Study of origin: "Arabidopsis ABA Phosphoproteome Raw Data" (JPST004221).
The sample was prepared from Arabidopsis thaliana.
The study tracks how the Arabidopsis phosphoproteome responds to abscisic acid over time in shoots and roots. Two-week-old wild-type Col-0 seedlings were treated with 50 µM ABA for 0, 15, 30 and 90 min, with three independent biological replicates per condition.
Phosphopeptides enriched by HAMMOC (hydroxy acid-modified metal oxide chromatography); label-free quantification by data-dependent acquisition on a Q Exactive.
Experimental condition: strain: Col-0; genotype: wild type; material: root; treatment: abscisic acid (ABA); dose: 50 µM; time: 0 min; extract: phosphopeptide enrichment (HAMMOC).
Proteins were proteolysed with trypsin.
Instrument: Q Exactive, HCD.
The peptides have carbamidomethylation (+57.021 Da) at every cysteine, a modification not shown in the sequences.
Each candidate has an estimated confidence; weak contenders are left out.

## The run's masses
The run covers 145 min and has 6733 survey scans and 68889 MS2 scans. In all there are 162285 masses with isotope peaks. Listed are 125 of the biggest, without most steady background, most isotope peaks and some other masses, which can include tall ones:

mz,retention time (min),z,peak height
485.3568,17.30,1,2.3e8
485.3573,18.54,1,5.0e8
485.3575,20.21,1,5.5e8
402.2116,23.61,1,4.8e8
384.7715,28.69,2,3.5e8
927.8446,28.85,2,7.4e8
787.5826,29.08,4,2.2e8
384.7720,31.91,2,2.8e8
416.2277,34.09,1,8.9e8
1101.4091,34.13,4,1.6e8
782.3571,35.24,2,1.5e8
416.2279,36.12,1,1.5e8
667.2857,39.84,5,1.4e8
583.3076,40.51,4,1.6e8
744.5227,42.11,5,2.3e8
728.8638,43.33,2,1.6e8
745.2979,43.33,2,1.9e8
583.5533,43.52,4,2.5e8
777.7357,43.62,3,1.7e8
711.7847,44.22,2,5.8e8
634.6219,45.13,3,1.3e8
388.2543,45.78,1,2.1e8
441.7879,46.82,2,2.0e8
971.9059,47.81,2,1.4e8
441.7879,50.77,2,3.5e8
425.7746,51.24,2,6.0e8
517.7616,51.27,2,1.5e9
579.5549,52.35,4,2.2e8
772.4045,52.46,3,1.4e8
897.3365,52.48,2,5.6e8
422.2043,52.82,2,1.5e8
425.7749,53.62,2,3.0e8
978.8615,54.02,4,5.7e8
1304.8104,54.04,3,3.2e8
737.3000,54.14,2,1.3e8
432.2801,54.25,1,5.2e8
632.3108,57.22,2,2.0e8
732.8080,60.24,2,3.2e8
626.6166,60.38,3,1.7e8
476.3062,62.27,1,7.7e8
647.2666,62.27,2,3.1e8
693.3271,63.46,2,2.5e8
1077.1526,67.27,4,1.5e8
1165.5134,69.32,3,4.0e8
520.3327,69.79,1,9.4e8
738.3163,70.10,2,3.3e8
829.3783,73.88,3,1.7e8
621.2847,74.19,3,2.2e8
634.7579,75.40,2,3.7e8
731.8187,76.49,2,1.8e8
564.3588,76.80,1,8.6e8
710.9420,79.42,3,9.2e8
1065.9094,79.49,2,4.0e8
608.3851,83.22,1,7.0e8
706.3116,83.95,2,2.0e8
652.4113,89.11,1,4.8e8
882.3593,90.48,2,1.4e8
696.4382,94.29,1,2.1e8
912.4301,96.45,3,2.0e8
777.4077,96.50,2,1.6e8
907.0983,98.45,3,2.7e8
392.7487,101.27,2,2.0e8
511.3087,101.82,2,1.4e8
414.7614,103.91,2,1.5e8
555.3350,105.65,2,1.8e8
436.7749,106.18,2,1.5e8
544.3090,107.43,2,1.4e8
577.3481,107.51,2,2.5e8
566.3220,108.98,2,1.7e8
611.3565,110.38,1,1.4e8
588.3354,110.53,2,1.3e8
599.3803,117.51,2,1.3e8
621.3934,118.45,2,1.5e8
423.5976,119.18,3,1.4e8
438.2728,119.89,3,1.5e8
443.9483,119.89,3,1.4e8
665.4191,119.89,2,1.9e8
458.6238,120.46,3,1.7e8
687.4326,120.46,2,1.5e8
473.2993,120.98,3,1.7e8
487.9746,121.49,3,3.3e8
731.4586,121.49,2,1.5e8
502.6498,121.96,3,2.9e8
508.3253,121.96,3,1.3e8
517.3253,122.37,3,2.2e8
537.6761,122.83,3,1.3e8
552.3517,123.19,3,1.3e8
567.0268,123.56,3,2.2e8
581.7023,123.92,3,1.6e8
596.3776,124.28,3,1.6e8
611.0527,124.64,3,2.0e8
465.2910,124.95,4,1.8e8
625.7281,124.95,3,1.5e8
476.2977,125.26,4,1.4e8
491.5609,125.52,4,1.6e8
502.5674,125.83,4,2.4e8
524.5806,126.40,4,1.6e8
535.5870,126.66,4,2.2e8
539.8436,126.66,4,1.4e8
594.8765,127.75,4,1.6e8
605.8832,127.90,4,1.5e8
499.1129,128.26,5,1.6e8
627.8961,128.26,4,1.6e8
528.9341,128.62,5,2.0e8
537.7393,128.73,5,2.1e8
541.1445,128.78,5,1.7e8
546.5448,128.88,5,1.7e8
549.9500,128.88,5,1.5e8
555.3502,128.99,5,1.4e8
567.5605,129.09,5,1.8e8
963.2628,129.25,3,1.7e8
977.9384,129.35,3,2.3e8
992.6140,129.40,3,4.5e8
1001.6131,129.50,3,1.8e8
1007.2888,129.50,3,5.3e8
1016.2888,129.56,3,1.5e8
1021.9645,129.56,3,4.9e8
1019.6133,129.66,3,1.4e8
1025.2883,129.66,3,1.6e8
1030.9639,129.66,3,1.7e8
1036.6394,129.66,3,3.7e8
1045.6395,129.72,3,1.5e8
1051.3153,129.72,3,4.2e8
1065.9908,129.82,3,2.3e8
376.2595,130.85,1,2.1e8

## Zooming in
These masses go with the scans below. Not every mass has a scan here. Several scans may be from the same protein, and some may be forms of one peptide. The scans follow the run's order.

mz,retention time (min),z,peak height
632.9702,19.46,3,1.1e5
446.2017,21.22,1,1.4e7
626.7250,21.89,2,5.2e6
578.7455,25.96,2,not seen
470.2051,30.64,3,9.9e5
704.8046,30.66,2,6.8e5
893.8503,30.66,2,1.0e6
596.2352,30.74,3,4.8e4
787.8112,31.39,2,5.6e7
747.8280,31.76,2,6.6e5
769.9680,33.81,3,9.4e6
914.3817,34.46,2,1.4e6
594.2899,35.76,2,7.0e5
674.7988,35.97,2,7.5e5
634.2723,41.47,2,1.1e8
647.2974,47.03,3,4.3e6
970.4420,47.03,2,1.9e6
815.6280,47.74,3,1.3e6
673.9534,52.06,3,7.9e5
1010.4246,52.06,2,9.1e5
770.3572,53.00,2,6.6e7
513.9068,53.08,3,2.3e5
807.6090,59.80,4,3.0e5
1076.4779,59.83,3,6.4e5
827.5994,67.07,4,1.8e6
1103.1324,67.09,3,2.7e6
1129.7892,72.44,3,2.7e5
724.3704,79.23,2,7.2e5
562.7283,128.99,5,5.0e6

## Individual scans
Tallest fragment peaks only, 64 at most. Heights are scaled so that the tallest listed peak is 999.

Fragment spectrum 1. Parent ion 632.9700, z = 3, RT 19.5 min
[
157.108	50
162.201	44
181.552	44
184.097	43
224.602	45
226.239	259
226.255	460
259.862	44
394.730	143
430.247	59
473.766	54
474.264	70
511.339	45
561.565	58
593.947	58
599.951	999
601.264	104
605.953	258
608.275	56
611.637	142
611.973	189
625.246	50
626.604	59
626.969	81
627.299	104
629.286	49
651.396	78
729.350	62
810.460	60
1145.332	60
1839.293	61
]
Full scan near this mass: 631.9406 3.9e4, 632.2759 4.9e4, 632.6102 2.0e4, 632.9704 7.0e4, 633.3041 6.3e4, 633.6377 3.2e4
Possible sequences:
1. RVPLGQHASQDGQDM(ox)NK [75%]
Source protein: Callose synthase 10 (CALS10, Q9SJM0), if the peptide is right
Labelled peaks:
394.73,b7^2+
430.25,b8^2+
473.77,b9^2+
611.64,prec-CH4SO^3+
611.97,prec-CH4SO^3+ isotope
626.97,prec-H2O^3+
627.30,prec-NH3^3+
651.40,b6

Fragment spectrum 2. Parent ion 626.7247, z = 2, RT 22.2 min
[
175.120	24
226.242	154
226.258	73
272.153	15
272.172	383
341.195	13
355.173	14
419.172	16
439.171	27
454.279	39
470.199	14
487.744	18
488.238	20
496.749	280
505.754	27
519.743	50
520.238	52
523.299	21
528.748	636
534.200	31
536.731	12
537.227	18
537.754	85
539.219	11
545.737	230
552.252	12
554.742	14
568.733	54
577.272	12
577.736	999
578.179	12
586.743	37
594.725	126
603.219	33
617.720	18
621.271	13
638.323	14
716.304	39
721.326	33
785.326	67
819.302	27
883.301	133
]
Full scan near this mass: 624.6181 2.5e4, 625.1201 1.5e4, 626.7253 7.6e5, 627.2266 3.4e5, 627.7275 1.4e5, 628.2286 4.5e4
Possible sequences:
1. RM(ox)DDS(ph)LS(ph)PR [99%]
Source protein: Serine/arginine-rich splicing factor RS2Z33 (RS2Z33, Q8VYA5)
Labelled peaks:
175.12,y1
272.17,y2
341.20,y3-H3PO4
355.17,b3-CH4SO
419.17,b3
439.17,y3
454.28,y4-H3PO4
470.20,b4-CH4SO
534.20,b4
552.25,y4
577.74,prec-H3PO4^2+
594.73,prec-CH4SO^2+
603.22,b5-H3PO4
617.72,prec-H2O^2+
621.27,y5-H3PO4
716.30,b6-H3PO4
883.30,b7-H3PO4

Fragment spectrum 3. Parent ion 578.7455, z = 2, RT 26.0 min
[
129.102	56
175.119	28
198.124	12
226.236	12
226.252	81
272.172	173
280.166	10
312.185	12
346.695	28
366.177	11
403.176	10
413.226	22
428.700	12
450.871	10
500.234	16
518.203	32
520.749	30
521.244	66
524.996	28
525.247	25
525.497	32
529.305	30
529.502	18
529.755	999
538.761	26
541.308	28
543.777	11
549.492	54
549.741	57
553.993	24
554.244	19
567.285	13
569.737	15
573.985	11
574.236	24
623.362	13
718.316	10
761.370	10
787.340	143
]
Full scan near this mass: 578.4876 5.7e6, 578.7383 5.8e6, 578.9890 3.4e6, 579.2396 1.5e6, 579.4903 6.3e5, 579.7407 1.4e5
Possible sequences:
1. RMDDSLS(ph)PR [98%]
Source protein: Serine/arginine-rich splicing factor RS2Z33 (RS2Z33, Q8VYA5)
Labelled peaks:
175.12,y1
272.17,y2
403.18,b3
518.20,b4
529.76,prec-H3PO4^2+
541.31,y5-H3PO4
569.74,prec-H2O^2+
718.32,b6
787.34,b7-H3PO4

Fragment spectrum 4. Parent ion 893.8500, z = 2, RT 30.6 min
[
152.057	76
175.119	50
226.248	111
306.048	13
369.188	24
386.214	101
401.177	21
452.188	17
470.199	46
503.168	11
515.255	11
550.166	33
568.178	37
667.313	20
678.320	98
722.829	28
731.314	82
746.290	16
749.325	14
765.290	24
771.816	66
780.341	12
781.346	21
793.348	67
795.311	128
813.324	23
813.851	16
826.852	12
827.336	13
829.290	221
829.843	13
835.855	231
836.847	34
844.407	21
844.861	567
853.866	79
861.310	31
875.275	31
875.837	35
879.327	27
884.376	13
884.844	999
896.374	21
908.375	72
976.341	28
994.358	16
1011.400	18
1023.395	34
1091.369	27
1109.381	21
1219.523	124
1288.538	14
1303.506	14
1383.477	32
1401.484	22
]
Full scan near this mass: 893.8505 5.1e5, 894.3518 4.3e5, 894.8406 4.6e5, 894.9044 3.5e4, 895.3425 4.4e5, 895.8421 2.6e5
Possible sequences:
1. EDRS(ph)PVDDDYEPNR [99%]
Source protein: Serine/arginine-rich splicing factor RS2Z33 (RS2Z33, Q8VYA5)
Labelled peaks:
175.12,y1
369.19,y3-NH3
386.21,y3
401.18,b3
470.20,b4-H3PO4
515.26,y4
550.17,b4-H2O
568.18,b4
678.32,y5
722.83,y12-H3PO4^2+
746.29,b6-H2O
771.82,y12^2+
780.34,y13-H3PO4^2+
781.35,b7-H3PO4
793.35,y6
844.86,prec-H3PO4^2+
861.31,b7-H2O
879.33,b7
884.84,prec-H2O^2+
896.37,b8-H3PO4
908.38,y7
976.34,b8-H2O
994.36,b8
1011.40,b9-H3PO4
1023.40,y8
1091.37,b9-H2O
1109.38,b9
1219.52,y10
1288.54,y11-H3PO4
1303.51,b11-H3PO4
1383.48,b11-H2O
1401.48,b11

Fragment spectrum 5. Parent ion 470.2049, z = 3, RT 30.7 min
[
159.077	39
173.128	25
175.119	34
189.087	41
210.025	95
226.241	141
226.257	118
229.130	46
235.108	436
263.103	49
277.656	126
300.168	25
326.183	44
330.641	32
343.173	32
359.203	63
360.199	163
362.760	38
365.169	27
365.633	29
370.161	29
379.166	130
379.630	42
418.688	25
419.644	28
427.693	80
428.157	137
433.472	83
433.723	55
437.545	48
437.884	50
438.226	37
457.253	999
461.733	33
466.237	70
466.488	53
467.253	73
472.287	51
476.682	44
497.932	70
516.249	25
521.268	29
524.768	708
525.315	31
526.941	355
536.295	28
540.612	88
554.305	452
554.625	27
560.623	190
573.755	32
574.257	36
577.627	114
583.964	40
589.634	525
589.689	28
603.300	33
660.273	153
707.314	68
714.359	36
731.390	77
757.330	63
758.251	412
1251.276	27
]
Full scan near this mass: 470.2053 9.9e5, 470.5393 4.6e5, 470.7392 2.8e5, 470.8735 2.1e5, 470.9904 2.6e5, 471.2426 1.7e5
Possible sequences:
1. DFDS(ph)RGPPPGAGR [99%]
Source protein: Serine/arginine-rich splicing factor RS2Z33 (RS2Z33, Q8VYA5)
Labelled peaks:
175.12,y1
229.13,y5^2+
235.11,a2
263.10,b2
277.66,y6^2+
326.18,y7^2+
330.64,b6-H3PO4^2+
343.17,y4-NH3
360.20,y4
379.17,b7-H3PO4^2+
379.63,b6^2+
419.64,b7-NH3^2+
427.69,b8-H3PO4^2+
428.16,b7^2+
437.55,prec-H3PO4^3+
437.88,prec-H3PO4^3+ isotope
457.25,y5
467.25,y10-H3PO4^2+
476.68,b8^2+
524.77,y11-H3PO4^2+
554.31,y6
573.76,y11^2+
574.26,y11^2+ isotope
660.27,b6-H3PO4
757.33,b7-H3PO4
758.25,b6

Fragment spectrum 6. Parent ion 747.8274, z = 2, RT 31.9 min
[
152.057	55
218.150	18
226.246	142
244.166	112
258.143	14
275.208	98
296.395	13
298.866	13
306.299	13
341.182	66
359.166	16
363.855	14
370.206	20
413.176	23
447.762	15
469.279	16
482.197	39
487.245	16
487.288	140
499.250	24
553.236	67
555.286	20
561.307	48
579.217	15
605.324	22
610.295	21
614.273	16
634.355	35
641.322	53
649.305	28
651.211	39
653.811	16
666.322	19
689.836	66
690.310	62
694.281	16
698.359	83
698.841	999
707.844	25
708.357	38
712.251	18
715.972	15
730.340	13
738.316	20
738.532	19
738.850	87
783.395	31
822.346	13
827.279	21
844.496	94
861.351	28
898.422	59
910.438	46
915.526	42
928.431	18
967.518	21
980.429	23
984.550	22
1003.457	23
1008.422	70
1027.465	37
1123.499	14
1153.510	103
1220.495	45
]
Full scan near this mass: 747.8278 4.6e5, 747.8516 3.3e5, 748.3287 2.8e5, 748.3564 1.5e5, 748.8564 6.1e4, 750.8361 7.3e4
Possible sequences:
1. DRSPVLDDEGS(ph)PK [99%]
Source protein: Serine/arginine-rich splicing factor RS2Z33 (RS2Z33, Q8VYA5)
Labelled peaks:
244.17,y2
359.17,b3
370.21,y4-H3PO4
499.25,y5-H3PO4
555.29,b5
579.22,y5-H2O
614.27,y6-H3PO4
641.32,y12-H3PO4^2+
690.31,y12^2+
698.84,prec-H3PO4^2+
712.25,y6
783.40,b7
827.28,y7
898.42,b8
1027.47,b9
1153.51,b11-H3PO4

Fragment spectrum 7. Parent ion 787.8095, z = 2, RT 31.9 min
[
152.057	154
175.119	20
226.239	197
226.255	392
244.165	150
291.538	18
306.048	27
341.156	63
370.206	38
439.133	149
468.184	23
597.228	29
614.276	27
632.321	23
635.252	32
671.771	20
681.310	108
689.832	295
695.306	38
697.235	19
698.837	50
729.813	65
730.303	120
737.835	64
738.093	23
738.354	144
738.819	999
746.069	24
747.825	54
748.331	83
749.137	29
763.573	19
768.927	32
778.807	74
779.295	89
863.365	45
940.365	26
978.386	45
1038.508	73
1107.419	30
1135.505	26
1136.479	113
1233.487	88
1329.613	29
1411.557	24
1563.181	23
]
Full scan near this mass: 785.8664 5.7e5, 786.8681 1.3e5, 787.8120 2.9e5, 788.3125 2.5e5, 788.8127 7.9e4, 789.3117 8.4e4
Against scan 6, this peptide measures about 79.96 Da heavier. Recurring here: scan 6's y2. Moved by the same mass: that scan's b3 to 439.13, b5 to 635.25, b7 to 863.37, b8 to 978.39, b9 to 1107.42.
Possible sequences:
1. DRS(ph)PVLDDEGS(ph)PK [98%]
Source protein: Serine/arginine-rich splicing factor RS2Z33 (RS2Z33, Q8VYA5)
Labelled peaks:
244.17,y2
341.16,b3-H3PO4
370.21,y4-H3PO4
439.13,b3
468.18,y4
597.23,y5
614.28,y6-H3PO4
635.25,b5
681.31,y12-H3PO4^2+
730.30,y12^2+
738.82,prec-H3PO4^2+
748.33,b6
778.81,prec-H2O^2+
779.30,prec-NH3^2+
863.37,b7
940.37,y8
978.39,b8
1038.51,y10-H3PO4
1107.42,b9
1136.48,y10
1233.49,b11-H3PO4

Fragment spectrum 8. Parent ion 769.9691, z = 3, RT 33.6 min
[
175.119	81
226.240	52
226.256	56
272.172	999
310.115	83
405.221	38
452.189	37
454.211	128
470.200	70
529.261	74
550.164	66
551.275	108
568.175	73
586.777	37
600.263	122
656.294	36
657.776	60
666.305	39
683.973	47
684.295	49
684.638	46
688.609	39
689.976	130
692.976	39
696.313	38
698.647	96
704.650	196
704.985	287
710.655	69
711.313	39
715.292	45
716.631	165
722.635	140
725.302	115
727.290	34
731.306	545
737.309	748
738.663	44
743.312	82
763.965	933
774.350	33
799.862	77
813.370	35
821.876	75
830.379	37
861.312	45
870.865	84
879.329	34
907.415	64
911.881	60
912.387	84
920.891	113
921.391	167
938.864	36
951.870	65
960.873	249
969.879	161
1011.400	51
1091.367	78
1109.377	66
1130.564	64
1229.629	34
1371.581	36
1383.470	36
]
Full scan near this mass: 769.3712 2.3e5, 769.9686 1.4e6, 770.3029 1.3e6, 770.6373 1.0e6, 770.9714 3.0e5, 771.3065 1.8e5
Compared with scan 4, the neutral mass is about 521.20 Da heavier. The peaks in common include scan 4's b4, b7, b9 and y1. Shifted by that mass: that scan's y3 to 907.42 (y7 here).
Possible sequences:
1. EDRS(ph)PVDDDYEPNRTS(ph)PR [90%]
Source protein: Serine/arginine-rich splicing factor RS2Z33 (RS2Z33, Q8VYA5)
Labelled peaks:
175.12,y1
272.17,y2
405.22,y7-H3PO4^2+
454.21,y7^2+
470.20,b4-H3PO4
550.16,b4-H2O
551.28,y9-H3PO4^2+
568.18,b4
600.26,y9^2+
657.78,y10^2+
666.31,y11-H3PO4^2+
688.61,y16^3+
696.31,y5
715.29,y11^2+
737.31,prec-H3PO4^3+
763.97,prec-H2O^3+
821.88,y14-H3PO4^2+
861.31,b7-H2O
870.87,y14^2+
879.33,b7
907.42,y7
969.88,b16-H3PO4^2+
1011.40,b9-H3PO4
1091.37,b9-H2O
1109.38,b9
1383.47,b11-H2O

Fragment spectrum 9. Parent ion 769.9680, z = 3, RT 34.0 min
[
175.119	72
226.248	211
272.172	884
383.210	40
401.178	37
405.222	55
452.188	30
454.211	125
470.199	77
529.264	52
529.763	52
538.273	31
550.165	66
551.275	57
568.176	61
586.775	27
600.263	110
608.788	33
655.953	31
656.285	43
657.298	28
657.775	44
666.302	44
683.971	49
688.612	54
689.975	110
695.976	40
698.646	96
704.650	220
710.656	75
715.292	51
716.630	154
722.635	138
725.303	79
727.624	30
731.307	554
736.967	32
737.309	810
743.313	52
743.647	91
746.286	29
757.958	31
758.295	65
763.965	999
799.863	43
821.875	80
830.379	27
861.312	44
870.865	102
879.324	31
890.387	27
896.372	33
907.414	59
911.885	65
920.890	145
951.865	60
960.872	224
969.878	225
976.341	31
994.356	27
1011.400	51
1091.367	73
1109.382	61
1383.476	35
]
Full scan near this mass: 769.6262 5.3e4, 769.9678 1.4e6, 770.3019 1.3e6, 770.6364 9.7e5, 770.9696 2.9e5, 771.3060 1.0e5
The same precursor as scan 8 and at about the same time. Recurring here: that scan's y2, y7, y7^2+, y9^2+, y10^2+, y11^2+, y14^2+ and y16^3+.
Possible sequences:
1. EDRS(ph)PVDDDYEPNRTS(ph)PR [90%]
Source protein: Serine/arginine-rich splicing factor RS2Z33 (RS2Z33, Q8VYA5)
Labelled peaks:
175.12,y1
272.17,y2
401.18,b3
405.22,y7-H3PO4^2+
454.21,y7^2+
470.20,b4-H3PO4
550.17,b4-H2O
551.28,y9-H3PO4^2+
568.18,b4
600.26,y9^2+
608.79,y10-H3PO4^2+
657.78,y10^2+
666.30,y11-H3PO4^2+
688.61,y16^3+
715.29,y11^2+
737.31,prec-H3PO4^3+
746.29,b6-H2O
763.97,prec-H2O^3+
821.88,y14-H3PO4^2+
861.31,b7-H2O
870.87,y14^2+
879.32,b7
890.39,y7-NH3
896.37,b8-H3PO4
907.41,y7
969.88,b16-H3PO4^2+
976.34,b8-H2O
994.36,b8
1011.40,b9-H3PO4
1091.37,b9-H2O
1109.38,b9
1383.48,b11-H2O

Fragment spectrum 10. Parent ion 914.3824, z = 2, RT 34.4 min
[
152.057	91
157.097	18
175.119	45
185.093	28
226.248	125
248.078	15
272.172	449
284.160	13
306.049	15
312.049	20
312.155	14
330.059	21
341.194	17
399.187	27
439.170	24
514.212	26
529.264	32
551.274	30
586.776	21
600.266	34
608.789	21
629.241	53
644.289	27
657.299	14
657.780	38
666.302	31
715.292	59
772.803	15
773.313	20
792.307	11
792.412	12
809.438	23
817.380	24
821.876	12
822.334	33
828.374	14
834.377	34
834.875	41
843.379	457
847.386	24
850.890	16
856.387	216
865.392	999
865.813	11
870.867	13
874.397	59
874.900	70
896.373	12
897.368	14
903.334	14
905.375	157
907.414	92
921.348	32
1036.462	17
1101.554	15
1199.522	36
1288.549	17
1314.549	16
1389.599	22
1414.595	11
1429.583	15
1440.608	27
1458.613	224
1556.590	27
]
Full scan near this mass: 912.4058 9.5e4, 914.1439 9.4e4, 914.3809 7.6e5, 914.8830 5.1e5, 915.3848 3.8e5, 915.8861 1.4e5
Against scan 9, this peptide measures about 480.13 Da lighter. The peaks in common include that scan's y1, y2, y7, y9^2+, y10^2+, y11^2+ and y14^2+. Shifted by that mass: that scan's b7 to 399.19 (b4 here), b8 to 514.21 (b5 here), b9 to 629.24 (b6 here).
Possible sequences:
1. SPVDDDYEPNRTS(ph)PR [99%]
Source protein: Serine/arginine-rich splicing factor RS2Z33 (RS2Z33, Q8VYA5)
Labelled peaks:
157.10,a2
175.12,y1
185.09,b2
272.17,y2
284.16,b3
312.16,internal PVD
341.19,y3-H3PO4
399.19,b4
439.17,y3
514.21,b5
551.27,y9-H3PO4^2+
600.27,y9^2+
608.79,y10-H3PO4^2+
629.24,b6
657.78,y10^2+
666.30,y11-H3PO4^2+
715.29,y11^2+
772.80,y12^2+
792.31,b7
809.44,y7-H3PO4
821.88,y14-H3PO4^2+
822.33,y13^2+
865.39,prec-H3PO4^2+
870.87,y14^2+
903.33,b8-H2O
905.38,prec-H2O^2+
907.41,y7
921.35,b8
1036.46,y8
1101.55,y9-H3PO4
1199.52,y9
1288.55,b11
1314.55,y10
1389.60,b12
1429.58,y11
1458.61,b13-H3PO4
1556.59,b13

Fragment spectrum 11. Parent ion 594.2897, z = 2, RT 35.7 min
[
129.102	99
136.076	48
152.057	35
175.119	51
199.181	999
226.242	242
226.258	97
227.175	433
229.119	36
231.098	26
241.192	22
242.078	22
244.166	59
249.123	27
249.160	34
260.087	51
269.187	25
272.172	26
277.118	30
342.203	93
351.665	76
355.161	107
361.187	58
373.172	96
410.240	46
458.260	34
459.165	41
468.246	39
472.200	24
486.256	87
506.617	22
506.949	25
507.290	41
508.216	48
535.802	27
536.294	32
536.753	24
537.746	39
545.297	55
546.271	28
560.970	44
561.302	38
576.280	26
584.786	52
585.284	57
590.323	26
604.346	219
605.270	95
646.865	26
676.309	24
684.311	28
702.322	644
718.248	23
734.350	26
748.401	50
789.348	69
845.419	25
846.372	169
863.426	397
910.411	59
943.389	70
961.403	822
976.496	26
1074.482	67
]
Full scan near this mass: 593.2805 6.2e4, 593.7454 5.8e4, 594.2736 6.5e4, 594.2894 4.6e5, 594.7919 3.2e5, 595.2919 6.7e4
Possible sequences:
1. IIDGSPPPS(ph)PK [99%]
Source protein: Serine/arginine-rich splicing factor RS2Z33 (RS2Z33, Q8VYA5)
Labelled peaks:
129.10,y1-H2O
199.18,a2
227.18,b2
229.12,internal ID
242.08,internal DGS-H2O
244.17,y2
260.09,internal DGS
342.20,b3
351.67,y6^2+
373.17,internal IDGS
410.24,y4-H3PO4
458.26,a5
459.17,internal PPPS(ph)
468.25,b5-H2O
472.20,y9-H2O^2+
486.26,b5
507.29,y5-H3PO4
508.22,y4
537.75,y10^2+
545.30,prec-H3PO4^2+
585.28,prec-H2O^2+
604.35,y6-H3PO4
605.27,y5
684.31,y6-H2O
702.32,y6
748.40,y8-H3PO4
789.35,y7
846.37,y8
863.43,y9-H3PO4
943.39,y9-H2O
961.40,y9
1074.48,y10

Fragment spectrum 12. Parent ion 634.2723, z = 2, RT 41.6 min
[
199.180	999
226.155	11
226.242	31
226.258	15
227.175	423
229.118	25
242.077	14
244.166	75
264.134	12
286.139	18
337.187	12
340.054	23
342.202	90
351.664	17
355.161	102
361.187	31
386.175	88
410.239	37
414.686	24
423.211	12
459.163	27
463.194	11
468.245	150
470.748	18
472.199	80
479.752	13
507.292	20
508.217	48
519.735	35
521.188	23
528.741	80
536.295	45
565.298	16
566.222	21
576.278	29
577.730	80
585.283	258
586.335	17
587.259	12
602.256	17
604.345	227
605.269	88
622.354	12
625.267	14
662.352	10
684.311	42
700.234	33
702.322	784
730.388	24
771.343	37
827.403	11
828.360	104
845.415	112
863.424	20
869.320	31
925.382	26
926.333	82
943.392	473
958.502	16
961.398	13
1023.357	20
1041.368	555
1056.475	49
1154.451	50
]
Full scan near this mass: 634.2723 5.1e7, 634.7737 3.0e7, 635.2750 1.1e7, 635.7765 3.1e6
Against scan 11, this peptide measures about 79.97 Da heavier. The peaks in common include that scan's b2, b3, y2, y4, y5, y6 and y6^2+. Moved by the same mass: scan 11's b5 to 566.22, y7 to 869.32, y8 to 926.33, y9 to 1041.37, y10 to 1154.45.
Possible sequences:
1. IIDGS(ph)PPPS(ph)PK [99%]
Source protein: Serine/arginine-rich splicing factor RS2Z33 (RS2Z33, Q8VYA5)
Labelled peaks:
199.18,a2
226.16,y2-H2O
227.18,b2
229.12,internal ID
244.17,y2
286.14,internal IDG
340.05,internal DGS(ph)
342.20,b3
351.66,y6^2+
386.18,y7-H3PO4^2+
410.24,y4-H3PO4
414.69,y8-H3PO4^2+
459.16,internal S(ph)PPP
468.25,b5-H3PO4
472.20,y9-H3PO4^2+
507.29,y5-H3PO4
508.22,y4
521.19,y9^2+
528.74,y10-H3PO4^2+
565.30,b6-H3PO4
566.22,b5
577.73,y10^2+
585.28,prec-H3PO4^2+
587.26,y5-H2O
604.35,y6-H3PO4
605.27,y5
625.27,prec-H2O^2+
662.35,b7-H3PO4
684.31,y6-H2O
702.32,y6
771.34,y7-H3PO4
828.36,y8-H3PO4
869.32,y7
926.33,y8
943.39,y9-H3PO4
1023.36,y9-H2O
1041.37,y9
1056.48,y10-H3PO4
1154.45,y10

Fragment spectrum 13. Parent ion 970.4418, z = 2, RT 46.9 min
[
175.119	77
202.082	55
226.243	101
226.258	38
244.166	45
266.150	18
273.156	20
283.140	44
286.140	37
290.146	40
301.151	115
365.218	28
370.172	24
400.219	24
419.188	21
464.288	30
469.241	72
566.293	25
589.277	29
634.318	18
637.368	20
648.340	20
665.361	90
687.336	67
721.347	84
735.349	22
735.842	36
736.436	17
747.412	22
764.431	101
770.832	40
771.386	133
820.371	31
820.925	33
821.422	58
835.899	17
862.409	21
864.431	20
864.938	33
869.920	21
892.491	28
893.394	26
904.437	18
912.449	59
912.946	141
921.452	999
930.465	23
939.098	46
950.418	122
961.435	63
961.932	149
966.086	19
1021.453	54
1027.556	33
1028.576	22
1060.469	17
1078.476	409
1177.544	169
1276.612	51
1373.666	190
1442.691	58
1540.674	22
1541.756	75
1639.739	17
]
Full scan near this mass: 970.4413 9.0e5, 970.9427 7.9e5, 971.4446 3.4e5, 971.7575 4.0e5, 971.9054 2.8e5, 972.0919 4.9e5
Possible sequences:
1. NSVVS(ph)PVVGAGGDSSKEDR [99%]
Source protein: Serine/arginine-rich splicing factor RS2Z33 (RS2Z33, Q8VYA5)
Labelled peaks:
175.12,y1
202.08,b2
273.16,a3
283.14,b3-H2O
290.15,y2
301.15,b3
400.22,b4
419.19,y3
469.24,b5-H3PO4
566.29,b6-H3PO4
589.28,y12^2+
634.32,y5
665.36,b7-H3PO4
687.34,y14^2+
721.35,y6
764.43,b8-H3PO4
770.83,y15^2+
771.39,y16-H3PO4^2+
820.37,y16^2+
862.41,b8
864.43,y18-H3PO4^2+
864.94,y18-H3PO4^2+ isotope
892.49,b10-H3PO4
893.39,y8
921.45,prec-H3PO4^2+
950.42,y9
961.44,prec-H2O^2+
961.93,prec-NH3^2+
1021.45,y10
1060.47,y11-H2O
1078.48,y11
1177.54,y12
1276.61,y13
1373.67,y14
1442.69,y15-H3PO4
1540.67,y15
1541.76,y16-H3PO4
1639.74,y16

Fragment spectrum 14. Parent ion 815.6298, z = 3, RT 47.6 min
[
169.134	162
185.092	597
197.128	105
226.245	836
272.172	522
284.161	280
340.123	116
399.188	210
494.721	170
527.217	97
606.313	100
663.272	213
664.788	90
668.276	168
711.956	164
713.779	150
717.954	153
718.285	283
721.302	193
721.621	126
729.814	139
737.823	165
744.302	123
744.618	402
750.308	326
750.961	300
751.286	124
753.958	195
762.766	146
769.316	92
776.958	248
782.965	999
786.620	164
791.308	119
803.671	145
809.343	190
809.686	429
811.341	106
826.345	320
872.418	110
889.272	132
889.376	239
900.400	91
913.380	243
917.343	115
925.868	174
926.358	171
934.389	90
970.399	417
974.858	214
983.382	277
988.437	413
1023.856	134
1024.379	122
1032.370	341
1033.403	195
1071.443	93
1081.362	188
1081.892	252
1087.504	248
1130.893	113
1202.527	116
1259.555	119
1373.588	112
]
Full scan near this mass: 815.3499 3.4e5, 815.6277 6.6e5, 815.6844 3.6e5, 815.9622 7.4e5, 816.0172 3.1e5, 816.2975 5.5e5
Compared with scan 10, the neutral mass is about 617.12 Da heavier. Shared peaks include scan 10's b2, b3 and b4. Moved by the same mass, divided by the ion's charge: scan 10's y11^2+ to 1023.86 (y16^2+ here), y12^2+ to 1081.36 (y17^2+ here), y13^2+ to 1130.89 (y18^2+ here).
Possible sequences:
1. SPVDDDYEPNRTS(ph)PRGS(ph)ES(ph)P [80%]
2. SPVDDDYEPNRT(ph)SPRGS(ph)ES(ph)P [5%]
Same sequence; the site is what is uncertain.
Source protein: Serine/arginine-rich splicing factor RS2Z33 (RS2Z33, Q8VYA5)
Labelled peaks (first sequence):
185.09,b2
284.16,b3
399.19,b4
713.78,y12-H3PO4^2+
729.81,b13-H3PO4^2+
762.77,y12^2+
782.97,prec-H3PO4^3+
786.62,y19^3+
791.31,y7-H3PO4
917.34,y15-H3PO4^2+
974.86,y16-H3PO4^2+
1023.86,y16^2+
1032.37,y17-H3PO4^2+
1081.36,y17^2+
1081.89,b18^2+
1130.89,y18^2+

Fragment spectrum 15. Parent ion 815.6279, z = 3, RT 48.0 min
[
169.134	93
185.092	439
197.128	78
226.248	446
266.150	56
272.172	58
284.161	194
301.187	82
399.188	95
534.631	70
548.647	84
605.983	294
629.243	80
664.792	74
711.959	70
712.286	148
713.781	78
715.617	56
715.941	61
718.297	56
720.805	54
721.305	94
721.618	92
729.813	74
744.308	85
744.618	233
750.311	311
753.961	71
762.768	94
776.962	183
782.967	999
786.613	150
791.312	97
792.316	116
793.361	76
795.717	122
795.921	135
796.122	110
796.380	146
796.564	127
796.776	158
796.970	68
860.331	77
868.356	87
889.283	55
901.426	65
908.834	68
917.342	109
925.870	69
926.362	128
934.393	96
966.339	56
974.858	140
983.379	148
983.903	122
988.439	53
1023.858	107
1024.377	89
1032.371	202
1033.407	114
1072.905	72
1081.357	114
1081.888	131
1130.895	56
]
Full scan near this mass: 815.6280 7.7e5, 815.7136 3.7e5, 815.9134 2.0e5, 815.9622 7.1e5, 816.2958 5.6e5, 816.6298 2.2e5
Relative to scan 10, this peptide measures about 617.11 Da heavier. The peaks in common include that scan's b2, b3, b4, b6 and b7. Moved by the same mass, divided by the ion's charge: that scan's y2 to 889.28 (y7 here), y9^2+ to 908.83 (y14^2+ here), y10^2+ to 966.34 (y15^2+ here), y11^2+ to 1023.86 (y16^2+ here), y12^2+ to 1081.36 (y17^2+ here).
Possible sequences:
1. SPVDDDYEPNRTS(ph)PRGS(ph)ES(ph)P [80%]
2. SPVDDDYEPNRT(ph)SPRGS(ph)ES(ph)P [10%]
Same sequence; the site is what is uncertain.
Source protein: Serine/arginine-rich splicing factor RS2Z33 (RS2Z33, Q8VYA5)
Labelled peaks (first sequence):
169.13,internal PV-CO
185.09,b2
197.13,internal PV
266.15,b3-H2O
284.16,b3
399.19,b4
629.24,b6
713.78,y12-H3PO4^2+
729.81,b13-H3PO4^2+
762.77,y12^2+
782.97,prec-H3PO4^3+
786.61,y19^3+
791.31,y7-H3PO4
792.32,b7
889.28,y7
908.83,y14^2+
917.34,y15-H3PO4^2+
966.34,y15^2+
974.86,y16-H3PO4^2+
1023.86,y16^2+
1032.37,y17-H3PO4^2+
1072.91,b18-H2O^2+
1081.36,y17^2+
1081.89,b18^2+
1130.90,y18^2+

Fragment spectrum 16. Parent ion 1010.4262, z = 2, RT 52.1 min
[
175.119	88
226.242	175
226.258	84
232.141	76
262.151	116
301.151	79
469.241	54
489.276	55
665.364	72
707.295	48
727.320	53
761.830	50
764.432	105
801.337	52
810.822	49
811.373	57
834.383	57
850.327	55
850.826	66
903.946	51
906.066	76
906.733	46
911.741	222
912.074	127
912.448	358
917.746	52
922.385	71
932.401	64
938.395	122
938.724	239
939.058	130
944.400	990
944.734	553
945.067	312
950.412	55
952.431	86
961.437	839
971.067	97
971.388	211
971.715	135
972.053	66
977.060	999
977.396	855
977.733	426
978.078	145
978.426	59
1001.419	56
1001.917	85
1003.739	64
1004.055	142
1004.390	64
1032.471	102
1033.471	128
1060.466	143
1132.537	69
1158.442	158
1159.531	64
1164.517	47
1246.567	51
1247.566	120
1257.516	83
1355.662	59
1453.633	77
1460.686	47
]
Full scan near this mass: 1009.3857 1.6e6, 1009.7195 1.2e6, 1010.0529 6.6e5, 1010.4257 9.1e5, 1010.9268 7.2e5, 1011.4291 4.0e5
Possible sequences:
1. NSVVS(ph)PVVGAGGDS(ph)SKEDR [45%]
2. NSVVS(ph)PVVGAGGDSS(ph)KEDR [45%]
Same sequence; the site is what is uncertain.
Source protein: Serine/arginine-rich splicing factor RS2Z33 (RS2Z33, Q8VYA5)
Labelled peaks (first sequence):
175.12,y1
301.15,b3
469.24,b5-H3PO4
665.36,b7-H3PO4
727.32,y14^2+
761.83,y15-H3PO4^2+
764.43,b8-H3PO4
801.34,b16^2+
810.82,y15^2+
811.37,y16-H3PO4^2+
932.40,y9-H3PO4
944.40,y18-H2O^2+
961.44,prec-H3PO4^2+
1001.42,prec-H2O^2+
1001.92,prec-NH3^2+
1060.47,y11-H3PO4
1158.44,y11
1159.53,y12-H3PO4
1257.52,y12
1355.66,y14-H3PO4
1453.63,y14

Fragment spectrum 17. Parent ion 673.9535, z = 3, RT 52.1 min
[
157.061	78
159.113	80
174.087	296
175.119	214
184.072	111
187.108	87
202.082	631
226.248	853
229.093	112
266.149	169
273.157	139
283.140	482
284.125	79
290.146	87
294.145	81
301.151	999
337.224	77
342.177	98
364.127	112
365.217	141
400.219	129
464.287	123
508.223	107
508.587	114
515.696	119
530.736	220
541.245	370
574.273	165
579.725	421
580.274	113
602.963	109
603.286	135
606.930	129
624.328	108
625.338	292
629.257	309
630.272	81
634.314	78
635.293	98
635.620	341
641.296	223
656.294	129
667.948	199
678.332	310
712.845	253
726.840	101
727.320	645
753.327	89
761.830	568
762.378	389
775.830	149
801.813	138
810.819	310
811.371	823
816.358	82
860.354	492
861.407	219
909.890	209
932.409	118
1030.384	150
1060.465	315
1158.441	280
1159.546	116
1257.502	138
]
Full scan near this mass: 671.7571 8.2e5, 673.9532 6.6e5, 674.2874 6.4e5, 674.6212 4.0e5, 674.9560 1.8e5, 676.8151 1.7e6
Relative to scan 13, this peptide measures about 79.97 Da heavier. Shared peaks include scan 13's b2, b3, b4, y1, y2 and y5. Shifted by that mass, divided by the ion's charge: scan 13's y9 to 1030.38, y11 to 1158.44, y12 to 1257.50, y12^2+ to 629.26, y14^2+ to 727.32.
Possible sequences:
1. NSVVS(ph)PVVGAGGDS(ph)SKEDR [90%]
2. NSVVS(ph)PVVGAGGDSS(ph)KEDR [10%]
Same sequence; the site is what is uncertain.
Source protein: Serine/arginine-rich splicing factor RS2Z33 (RS2Z33, Q8VYA5)
Labelled peaks (first sequence):
159.11,internal SV-CO
174.09,a2
175.12,y1
184.07,b2-H2O
187.11,internal SV
202.08,b2
273.16,a3
283.14,b3-H2O
284.13,b3-NH3
290.15,y2
301.15,b3
364.13,internal VS(ph)P
400.22,b4
515.70,y9^2+
530.74,y11-H3PO4^2+
579.73,y11^2+
580.27,y12-H3PO4^2+
606.93,y17^3+
629.26,y12^2+
634.31,y5
641.30,prec-H3PO4^3+
667.95,prec-H2O^3+
678.33,y14-H3PO4^2+
727.32,y14^2+
761.83,y15-H3PO4^2+
801.81,y15-H2O^2+
810.82,y15^2+
811.37,y16-H3PO4^2+
860.35,y16^2+
909.89,y17^2+
932.41,y9-H3PO4
1030.38,y9
1060.47,y11-H3PO4
1158.44,y11
1257.50,y12

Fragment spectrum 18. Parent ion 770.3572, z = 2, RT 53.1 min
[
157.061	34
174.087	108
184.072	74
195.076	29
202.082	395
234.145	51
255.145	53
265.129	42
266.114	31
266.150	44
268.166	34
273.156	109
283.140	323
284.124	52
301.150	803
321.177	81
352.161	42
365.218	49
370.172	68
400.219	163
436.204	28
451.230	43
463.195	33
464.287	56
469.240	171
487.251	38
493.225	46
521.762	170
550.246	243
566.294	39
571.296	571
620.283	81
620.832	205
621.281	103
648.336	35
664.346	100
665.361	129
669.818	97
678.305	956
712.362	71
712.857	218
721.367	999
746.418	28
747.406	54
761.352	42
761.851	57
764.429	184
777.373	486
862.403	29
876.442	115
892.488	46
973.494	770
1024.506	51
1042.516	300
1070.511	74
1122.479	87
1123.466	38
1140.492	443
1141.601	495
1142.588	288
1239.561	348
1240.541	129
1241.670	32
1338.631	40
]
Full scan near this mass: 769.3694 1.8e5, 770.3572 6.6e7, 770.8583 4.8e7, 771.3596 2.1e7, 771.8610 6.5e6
Relative to scan 13, this peptide measures about 400.17 Da lighter. Shared peaks include scan 13's b2, b3, b4 and b8. Moved by the same mass: that scan's y5 to 234.15 (y2 here), y6 to 321.18 (y3 here), y8 to 493.23 (y5 here), y9 to 550.25 (y6 here), y10 to 621.28 (y7 here).
Possible sequences:
1. NSVVS(ph)PVVGAGGDSSK [99%]
Source protein: Serine/arginine-rich splicing factor RS2Z33 (RS2Z33, Q8VYA5)
Labelled peaks:
174.09,a2
184.07,b2-H2O
202.08,b2
234.15,y2
273.16,a3
283.14,b3-H2O
284.12,b3-NH3
301.15,b3
321.18,y3
400.22,b4
436.20,y4
463.20,internal VVS(ph)P
469.24,b5-H3PO4
487.25,y11^2+
493.23,y5
521.76,y12-H3PO4^2+
550.25,y6
566.29,b6-H3PO4
571.30,y13-H3PO4^2+
620.28,y13^2+
620.83,y14-H3PO4^2+
621.28,y7
664.35,y15-H3PO4^2+
665.36,b7-H3PO4
669.82,y14^2+
678.31,y8
721.37,prec-H3PO4^2+
761.35,prec-H2O^2+
761.85,prec-H2O^2+ isotope
764.43,b8-H3PO4
777.37,y9
862.40,b8
876.44,y10
892.49,b10-H3PO4
973.49,y11
1042.52,y12-H3PO4
1122.48,y12-H2O
1123.47,y12-NH3
1140.49,y12
1239.56,y13
1338.63,y14

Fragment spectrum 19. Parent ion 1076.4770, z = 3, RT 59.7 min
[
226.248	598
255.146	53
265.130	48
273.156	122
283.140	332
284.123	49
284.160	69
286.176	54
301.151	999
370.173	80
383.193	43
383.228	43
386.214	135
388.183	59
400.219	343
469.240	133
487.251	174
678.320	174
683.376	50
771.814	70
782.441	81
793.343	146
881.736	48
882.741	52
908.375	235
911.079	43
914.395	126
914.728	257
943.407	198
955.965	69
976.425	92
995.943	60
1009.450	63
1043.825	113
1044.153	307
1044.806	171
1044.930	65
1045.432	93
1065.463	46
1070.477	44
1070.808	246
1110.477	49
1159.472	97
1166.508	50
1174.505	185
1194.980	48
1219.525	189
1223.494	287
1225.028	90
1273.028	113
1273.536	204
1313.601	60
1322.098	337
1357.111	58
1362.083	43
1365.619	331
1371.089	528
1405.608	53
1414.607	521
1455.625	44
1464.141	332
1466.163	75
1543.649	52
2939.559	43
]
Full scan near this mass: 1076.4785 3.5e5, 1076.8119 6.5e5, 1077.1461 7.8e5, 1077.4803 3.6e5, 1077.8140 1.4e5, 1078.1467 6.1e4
Against scan 17, the neutral mass is about 1207.57 Da heavier. Shared peaks include that scan's b3 and b4. Moved by the same mass, divided by the ion's charge: scan 17's y15^2+ to 1414.61 (y26^2+ here), y16^2+ to 1464.14 (y27^2+ here), y17^3+ to 1009.45 (y28^3+ here).
Possible sequences:
1. NSVVSPVVGAGGDSSKEDRS(ph)PVDDDYEPNR [95%]
Source protein: Serine/arginine-rich splicing factor RS2Z33 (RS2Z33, Q8VYA5)
Labelled peaks:
273.16,a3
283.14,b3-H2O
284.12,b3-NH3
284.16,internal VSP
286.18,internal SVV
301.15,b3
383.19,b4-NH3
383.23,internal VVSP
386.21,y3
400.22,b4
469.24,b5-H2O
487.25,b5
678.32,y5
683.38,b7
771.81,y12^2+
782.44,b8
793.34,y6
908.38,y7
955.97,b20-H3PO4^2+
976.43,y27^3+
995.94,b20-H2O^2+
1009.45,y28^3+
1043.83,prec-H3PO4^3+
1044.15,prec-H3PO4^3+ isotope
1044.93,y17^2+
1045.43,y17^2+ isotope
1070.48,prec-H2O^3+
1070.81,prec-NH3^3+
1110.48,y20-H3PO4^2+
1159.47,y20^2+
1174.51,y22-H3PO4^2+
1194.98,y21^2+
1219.53,y10
1223.49,y22^2+
1273.03,y23^2+
1273.54,y23^2+ isotope
1322.10,y25-H3PO4^2+
1362.08,y25-H2O^2+
1365.62,y26-H3PO4^2+
1371.09,y25^2+
1405.61,y26-H2O^2+
1414.61,y26^2+
1455.63,y27-NH3^2+
1464.14,y27^2+

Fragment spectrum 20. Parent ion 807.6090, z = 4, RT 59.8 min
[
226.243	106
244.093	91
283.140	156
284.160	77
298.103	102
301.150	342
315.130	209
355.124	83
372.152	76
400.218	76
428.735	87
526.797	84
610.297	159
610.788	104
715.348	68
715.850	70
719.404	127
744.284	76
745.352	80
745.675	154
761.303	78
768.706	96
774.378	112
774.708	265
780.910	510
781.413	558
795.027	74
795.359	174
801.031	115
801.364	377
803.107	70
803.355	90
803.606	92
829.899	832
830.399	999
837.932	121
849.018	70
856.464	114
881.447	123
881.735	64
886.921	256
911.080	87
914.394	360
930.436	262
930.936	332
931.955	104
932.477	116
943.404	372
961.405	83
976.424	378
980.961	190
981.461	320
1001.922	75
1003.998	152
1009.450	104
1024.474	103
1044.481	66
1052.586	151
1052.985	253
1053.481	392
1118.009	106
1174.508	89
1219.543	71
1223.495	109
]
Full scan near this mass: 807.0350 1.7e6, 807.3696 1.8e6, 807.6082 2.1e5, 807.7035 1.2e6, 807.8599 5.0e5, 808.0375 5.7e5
Possible sequences:
1. NSVVSPVVGAGGDSSKEDRSPVDDDY(ph)EPNR [25%]
2. NSVVSPVVGAGGDSSKEDRS(ph)PVDDDYEPNR [15%]
3. NSVVSPVVGAGGDSS(ph)KEDRSPVDDDYEPNR [5%]
4. NSVVSPVVGAGGDS(ph)SKEDRSPVDDDYEPNR [5%]
Same sequence; the site is what is uncertain.
Source protein: Serine/arginine-rich splicing factor RS2Z33 (RS2Z33, Q8VYA5), if the peptide is right
Labelled peaks (first sequence):
283.14,b3-H2O
301.15,b3
400.22,b4
803.11,prec-H2O^4+
803.36,prec-NH3^4+
803.61,prec-NH3^4+ isotope
849.02,y23^3+
914.39,y25^3+
943.40,y26^3+
976.42,y27^3+
1009.45,y28^3+
1223.50,y22^2+

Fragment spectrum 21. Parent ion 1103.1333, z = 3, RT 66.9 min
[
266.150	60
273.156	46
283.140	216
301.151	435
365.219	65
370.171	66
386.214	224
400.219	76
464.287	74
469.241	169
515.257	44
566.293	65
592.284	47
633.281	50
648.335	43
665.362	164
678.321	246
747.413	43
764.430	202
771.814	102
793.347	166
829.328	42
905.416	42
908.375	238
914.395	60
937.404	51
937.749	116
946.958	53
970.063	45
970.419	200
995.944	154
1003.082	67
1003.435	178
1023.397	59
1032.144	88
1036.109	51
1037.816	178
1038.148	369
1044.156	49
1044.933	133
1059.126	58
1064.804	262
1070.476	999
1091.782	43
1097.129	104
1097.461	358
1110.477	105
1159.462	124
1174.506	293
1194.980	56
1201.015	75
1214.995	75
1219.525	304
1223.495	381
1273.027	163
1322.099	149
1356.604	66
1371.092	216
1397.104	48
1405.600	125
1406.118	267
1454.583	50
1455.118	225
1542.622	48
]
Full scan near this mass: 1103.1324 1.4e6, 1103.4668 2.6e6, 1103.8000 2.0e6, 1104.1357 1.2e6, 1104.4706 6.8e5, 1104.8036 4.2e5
Against scan 19, this peptide measures about 79.97 Da heavier. Shared peaks include scan 19's y6, y7, y12^2+, y20^2+, y21^2+, y22^2+, y23^2+ and y25^2+. Shifted by that mass, divided by the ion's charge: scan 19's y26^2+ to 1454.58, y27^3+ to 1003.08, y28^3+ to 1036.11.
Possible sequences:
1. NSVVS(ph)PVVGAGGDSSKEDRS(ph)PVDDDYEPNR [99%]
Source protein: Serine/arginine-rich splicing factor RS2Z33 (RS2Z33, Q8VYA5)
Labelled peaks:
273.16,a3
283.14,b3-H2O
301.15,b3
386.21,y3
400.22,b4
469.24,b5-H3PO4
515.26,y4
566.29,b6-H3PO4
665.36,b7-H3PO4
678.32,y5
764.43,b8-H3PO4
771.81,y12^2+
793.35,y6
829.33,y13^2+
908.38,y7
995.94,b20-H3PO4^2+
1003.08,y27^3+
1023.40,y8
1036.11,y28^3+
1044.93,b20^2+
1070.48,prec-H3PO4^3+
1097.13,prec-H2O^3+
1097.46,prec-NH3^3+
1110.48,y20-H3PO4^2+
1159.46,y20^2+
1174.51,y22-H3PO4^2+
1194.98,y21^2+
1219.53,b13
1223.50,y22^2+
1273.03,y23^2+
1322.10,y25-H3PO4^2+
1371.09,y25^2+
1405.60,y26-H3PO4^2+
1454.58,y26^2+
1542.62,y12

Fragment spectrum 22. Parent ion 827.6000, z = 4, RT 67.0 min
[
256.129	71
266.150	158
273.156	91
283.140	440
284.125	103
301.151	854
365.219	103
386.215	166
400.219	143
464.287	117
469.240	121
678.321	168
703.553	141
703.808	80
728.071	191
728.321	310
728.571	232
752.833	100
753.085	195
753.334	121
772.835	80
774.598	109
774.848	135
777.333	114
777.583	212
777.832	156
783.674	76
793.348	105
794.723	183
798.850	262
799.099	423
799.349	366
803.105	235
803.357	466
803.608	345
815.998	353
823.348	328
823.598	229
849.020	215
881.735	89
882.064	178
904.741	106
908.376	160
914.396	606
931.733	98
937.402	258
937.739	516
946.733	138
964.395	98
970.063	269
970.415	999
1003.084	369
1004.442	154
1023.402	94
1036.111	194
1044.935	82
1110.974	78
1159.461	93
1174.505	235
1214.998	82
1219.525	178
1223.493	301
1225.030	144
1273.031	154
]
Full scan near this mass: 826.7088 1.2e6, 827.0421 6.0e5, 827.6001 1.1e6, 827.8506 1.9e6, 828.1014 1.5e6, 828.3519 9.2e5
Same neutral mass as scan 21, in a different charge state and at about the same time. Recurring here: scan 21's y6, y7, y8, y20^2+, y22^2+, y23^2+, y27^3+ and y28^3+.
Possible sequences:
1. NSVVS(ph)PVVGAGGDSSKEDRS(ph)PVDDDYEPNR [65%]
2. NSVVS(ph)PVVGAGGDSS(ph)KEDRSPVDDDYEPNR [15%]
3. NSVVS(ph)PVVGAGGDS(ph)SKEDRSPVDDDYEPNR [10%]
Same sequence; the site is what is uncertain.
Source protein: Serine/arginine-rich splicing factor RS2Z33 (RS2Z33, Q8VYA5)
Labelled peaks (first sequence):
273.16,a3
283.14,b3-H2O
284.13,b3-NH3
301.15,b3
386.22,y3
400.22,b4
469.24,b5-H3PO4
678.32,y5
752.83,b16-NH3^2+
753.33,b16-NH3^2+ isotope
777.33,y28^4+
777.58,y28^4+ isotope
777.83,y28^4+ 2nd isotope
793.35,y6
803.11,prec-H3PO4^4+
803.36,prec-H3PO4^4+ isotope
803.61,prec-H3PO4^4+ 2nd isotope
816.00,y22^3+
823.35,prec-NH3^4+
823.60,prec-NH3^4+ isotope
849.02,y23^3+
908.38,y7
914.40,y25^3+
970.06,y26^3+
1003.08,y27^3+
1023.40,y8
1036.11,y28^3+
1044.94,b20^2+
1159.46,y20^2+
1174.51,y22-H3PO4^2+
1219.53,b13
1223.49,y22^2+
1273.03,y23^2+

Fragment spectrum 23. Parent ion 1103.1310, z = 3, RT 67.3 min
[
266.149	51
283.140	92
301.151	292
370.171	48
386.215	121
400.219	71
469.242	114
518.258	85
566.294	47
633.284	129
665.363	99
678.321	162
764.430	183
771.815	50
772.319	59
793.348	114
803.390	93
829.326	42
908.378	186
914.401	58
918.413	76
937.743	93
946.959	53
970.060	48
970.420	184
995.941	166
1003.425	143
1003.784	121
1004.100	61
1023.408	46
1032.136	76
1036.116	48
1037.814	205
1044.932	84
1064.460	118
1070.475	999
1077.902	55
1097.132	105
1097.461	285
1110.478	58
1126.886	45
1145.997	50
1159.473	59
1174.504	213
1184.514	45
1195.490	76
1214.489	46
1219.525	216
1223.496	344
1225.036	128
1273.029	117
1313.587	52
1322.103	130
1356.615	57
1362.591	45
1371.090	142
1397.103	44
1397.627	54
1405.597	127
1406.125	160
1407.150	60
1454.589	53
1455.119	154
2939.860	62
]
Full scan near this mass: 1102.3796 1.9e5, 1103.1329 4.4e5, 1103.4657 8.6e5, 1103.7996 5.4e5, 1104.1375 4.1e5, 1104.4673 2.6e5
Same precursor as scan 21 and at about the same time. Recurring here: that scan's y8, y12^2+, y13^2+, y20^2+, y22^2+, y23^2+, y25^2+ and y26^2+.
Possible sequences:
1. NSVVS(ph)PVVGAGGDSSKEDRS(ph)PVDDDYEPNR [98%]
Source protein: Serine/arginine-rich splicing factor RS2Z33 (RS2Z33, Q8VYA5)
Labelled peaks:
283.14,b3-H2O
301.15,b3
386.22,y3
400.22,b4
469.24,b5-H3PO4
566.29,b6-H3PO4
665.36,b7-H3PO4
678.32,y5
764.43,b8-H3PO4
771.82,y12^2+
772.32,y12^2+ isotope
793.35,y6
829.33,y13^2+
908.38,y7
995.94,b20-H3PO4^2+
1023.41,y8
1044.93,b20^2+
1070.48,prec-H3PO4^3+
1097.13,prec-H2O^3+
1097.46,prec-NH3^3+
1110.48,y20-H3PO4^2+
1146.00,y21-H3PO4^2+
1159.47,y20^2+
1174.50,y22-H3PO4^2+
1214.49,y22-H2O^2+
1223.50,y22^2+
1273.03,y23^2+
1322.10,y25-H3PO4^2+
1371.09,y25^2+
1405.60,y26-H3PO4^2+
1454.59,y26^2+

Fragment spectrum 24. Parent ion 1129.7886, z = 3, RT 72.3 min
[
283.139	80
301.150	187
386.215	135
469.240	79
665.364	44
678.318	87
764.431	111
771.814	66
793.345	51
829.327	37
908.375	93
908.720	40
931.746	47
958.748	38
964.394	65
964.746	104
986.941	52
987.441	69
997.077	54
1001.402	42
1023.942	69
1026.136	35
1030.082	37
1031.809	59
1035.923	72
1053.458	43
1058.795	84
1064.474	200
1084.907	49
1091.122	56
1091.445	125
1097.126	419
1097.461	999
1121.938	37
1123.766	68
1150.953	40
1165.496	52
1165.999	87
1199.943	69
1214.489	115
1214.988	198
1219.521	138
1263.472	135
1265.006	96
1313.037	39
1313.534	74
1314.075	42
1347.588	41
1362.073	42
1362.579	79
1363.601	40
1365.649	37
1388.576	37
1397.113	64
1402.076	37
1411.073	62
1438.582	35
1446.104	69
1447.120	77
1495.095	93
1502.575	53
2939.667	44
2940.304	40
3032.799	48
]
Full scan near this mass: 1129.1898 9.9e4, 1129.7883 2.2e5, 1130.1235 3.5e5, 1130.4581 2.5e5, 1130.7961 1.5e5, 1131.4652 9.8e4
Compared with scan 21, this peptide measures about 79.97 Da heavier. Recurring here: that scan's b3, b13, y3, y5, y6, y7, y12^2+ and y13^2+. Shifted by that mass, divided by the ion's charge: that scan's b20^2+ to 1084.91, y22^2+ to 1263.47, y25^2+ to 1411.07.
Possible sequences:
1. NSVVS(ph)PVVGAGGDS(ph)SKEDRS(ph)PVDDDYEPNR [75%]
2. NSVVS(ph)PVVGAGGDSS(ph)KEDRS(ph)PVDDDYEPNR [20%]
Same sequence; the site is what is uncertain.
Source protein: Serine/arginine-rich splicing factor RS2Z33 (RS2Z33, Q8VYA5)
Labelled peaks (first sequence):
283.14,b3-H2O
301.15,b3
386.22,y3
469.24,b5-H3PO4
665.36,b7-H3PO4
678.32,y5
764.43,b8-H3PO4
771.81,y12^2+
793.35,y6
829.33,y13^2+
908.38,y7
1035.92,b20-H3PO4^2+
1084.91,b20^2+
1097.13,prec-H3PO4^3+
1097.46,prec-H3PO4^3+ isotope
1121.94,y19-H3PO4^2+
1214.49,y22-H3PO4^2+
1214.99,y22-H3PO4^2+ isotope
1219.52,b13
1263.47,y22^2+
1362.07,y25-H3PO4^2+
1362.58,y25-H3PO4^2+ isotope
1402.08,y25-H2O^2+
1411.07,y25^2+
1495.10,y27-H3PO4^2+

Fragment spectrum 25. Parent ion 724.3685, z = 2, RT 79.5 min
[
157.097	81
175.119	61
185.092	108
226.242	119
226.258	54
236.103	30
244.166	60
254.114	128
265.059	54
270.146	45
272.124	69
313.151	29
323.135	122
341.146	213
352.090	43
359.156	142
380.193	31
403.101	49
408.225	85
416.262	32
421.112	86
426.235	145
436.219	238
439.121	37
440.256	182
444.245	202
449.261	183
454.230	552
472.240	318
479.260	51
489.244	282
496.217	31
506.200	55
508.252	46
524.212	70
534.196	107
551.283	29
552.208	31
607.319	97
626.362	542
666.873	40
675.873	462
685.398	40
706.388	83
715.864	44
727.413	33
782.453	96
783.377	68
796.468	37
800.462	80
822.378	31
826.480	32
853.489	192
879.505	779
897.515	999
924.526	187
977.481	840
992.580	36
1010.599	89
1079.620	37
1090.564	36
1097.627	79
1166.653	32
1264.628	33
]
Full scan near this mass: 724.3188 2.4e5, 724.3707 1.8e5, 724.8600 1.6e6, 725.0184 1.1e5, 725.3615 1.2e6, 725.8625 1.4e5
Possible sequences:
1. VSS(ph)GLAGAVPPSLGR [55%]
2. VS(ph)SGLAGAVPPSLGR [35%]
Same sequence; the site is what is uncertain.
Source protein: Callose synthase 10 (CALS10, Q9SJM0)
Labelled peaks (first sequence):
175.12,y1
313.15,b4-H3PO4
426.24,b5-H3PO4
496.22,a5
506.20,b5-H2O
524.21,b5
626.36,y6
796.47,y8
822.38,b9
853.49,y9
924.53,y10

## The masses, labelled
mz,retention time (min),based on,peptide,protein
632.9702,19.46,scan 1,RVPLGQHASQDGQDM(ox)NK (uncertain),"CALS10, if the peptide is right"
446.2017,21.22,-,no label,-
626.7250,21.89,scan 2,RM(ox)DDS(ph)LS(ph)PR,RS2Z33
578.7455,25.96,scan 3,RMDDSLS(ph)PR,RS2Z33
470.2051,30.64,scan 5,DFDS(ph)RGPPPGAGR,RS2Z33
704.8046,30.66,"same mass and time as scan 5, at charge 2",DFDS(ph)RGPPPGAGR,RS2Z33
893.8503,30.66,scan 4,EDRS(ph)PVDDDYEPNR,RS2Z33
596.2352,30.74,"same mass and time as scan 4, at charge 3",EDRS(ph)PVDDDYEPNR,RS2Z33
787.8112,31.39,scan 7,DRS(ph)PVLDDEGS(ph)PK,RS2Z33
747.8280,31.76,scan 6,DRSPVLDDEGS(ph)PK,RS2Z33
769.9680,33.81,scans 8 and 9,EDRS(ph)PVDDDYEPNRTS(ph)PR,RS2Z33
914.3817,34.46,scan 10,SPVDDDYEPNRTS(ph)PR,RS2Z33
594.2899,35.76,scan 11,IIDGSPPPS(ph)PK,RS2Z33
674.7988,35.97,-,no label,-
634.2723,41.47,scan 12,IIDGS(ph)PPPS(ph)PK,RS2Z33
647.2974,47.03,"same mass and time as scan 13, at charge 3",NSVVS(ph)PVVGAGGDSSKEDR,RS2Z33
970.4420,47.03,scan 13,NSVVS(ph)PVVGAGGDSSKEDR,RS2Z33
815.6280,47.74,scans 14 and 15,SPVDDDYEPNRTS(ph)PRGS(ph)ES(ph)P (site uncertain),RS2Z33
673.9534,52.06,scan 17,NSVVS(ph)PVVGAGGDS(ph)SKEDR (site uncertain),RS2Z33
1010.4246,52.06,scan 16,NSVVS(ph)PVVGAGGDS(ph)SKEDR (site uncertain),RS2Z33
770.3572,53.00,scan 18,NSVVS(ph)PVVGAGGDSSK,RS2Z33
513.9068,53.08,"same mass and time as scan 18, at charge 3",NSVVS(ph)PVVGAGGDSSK,RS2Z33
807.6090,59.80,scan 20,NSVVSPVVGAGGDSSKEDRSPVDDDY(ph)EPNR (only a guess),"RS2Z33, if the peptide is right"
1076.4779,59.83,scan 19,NSVVSPVVGAGGDSSKEDRS(ph)PVDDDYEPNR,RS2Z33
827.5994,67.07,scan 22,NSVVS(ph)PVVGAGGDSSKEDRS(ph)PVDDDYEPNR (site uncertain),RS2Z33
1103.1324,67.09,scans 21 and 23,NSVVS(ph)PVVGAGGDSSKEDRS(ph)PVDDDYEPNR,RS2Z33
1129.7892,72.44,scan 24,NSVVS(ph)PVVGAGGDS(ph)SKEDRS(ph)PVDDDYEPNR (site uncertain),RS2Z33
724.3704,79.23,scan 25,VSS(ph)GLAGAVPPSLGR (site uncertain),CALS10
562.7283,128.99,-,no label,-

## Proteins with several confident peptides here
- Scans 2, 3, 4, 5, 6, 7, 8, 9, 10, 11, 12, 13, 14, 15, 16, 17, 18, 19, 21, 22, 23 and 24: 11 peptides of Serine/arginine-rich splicing factor RS2Z33 (RS2Z33, Q8VYA5). These scans cover residues 88-100, 198-206, 209-232 and 252-290 of its 290 residues. Scan 20 may belong here too.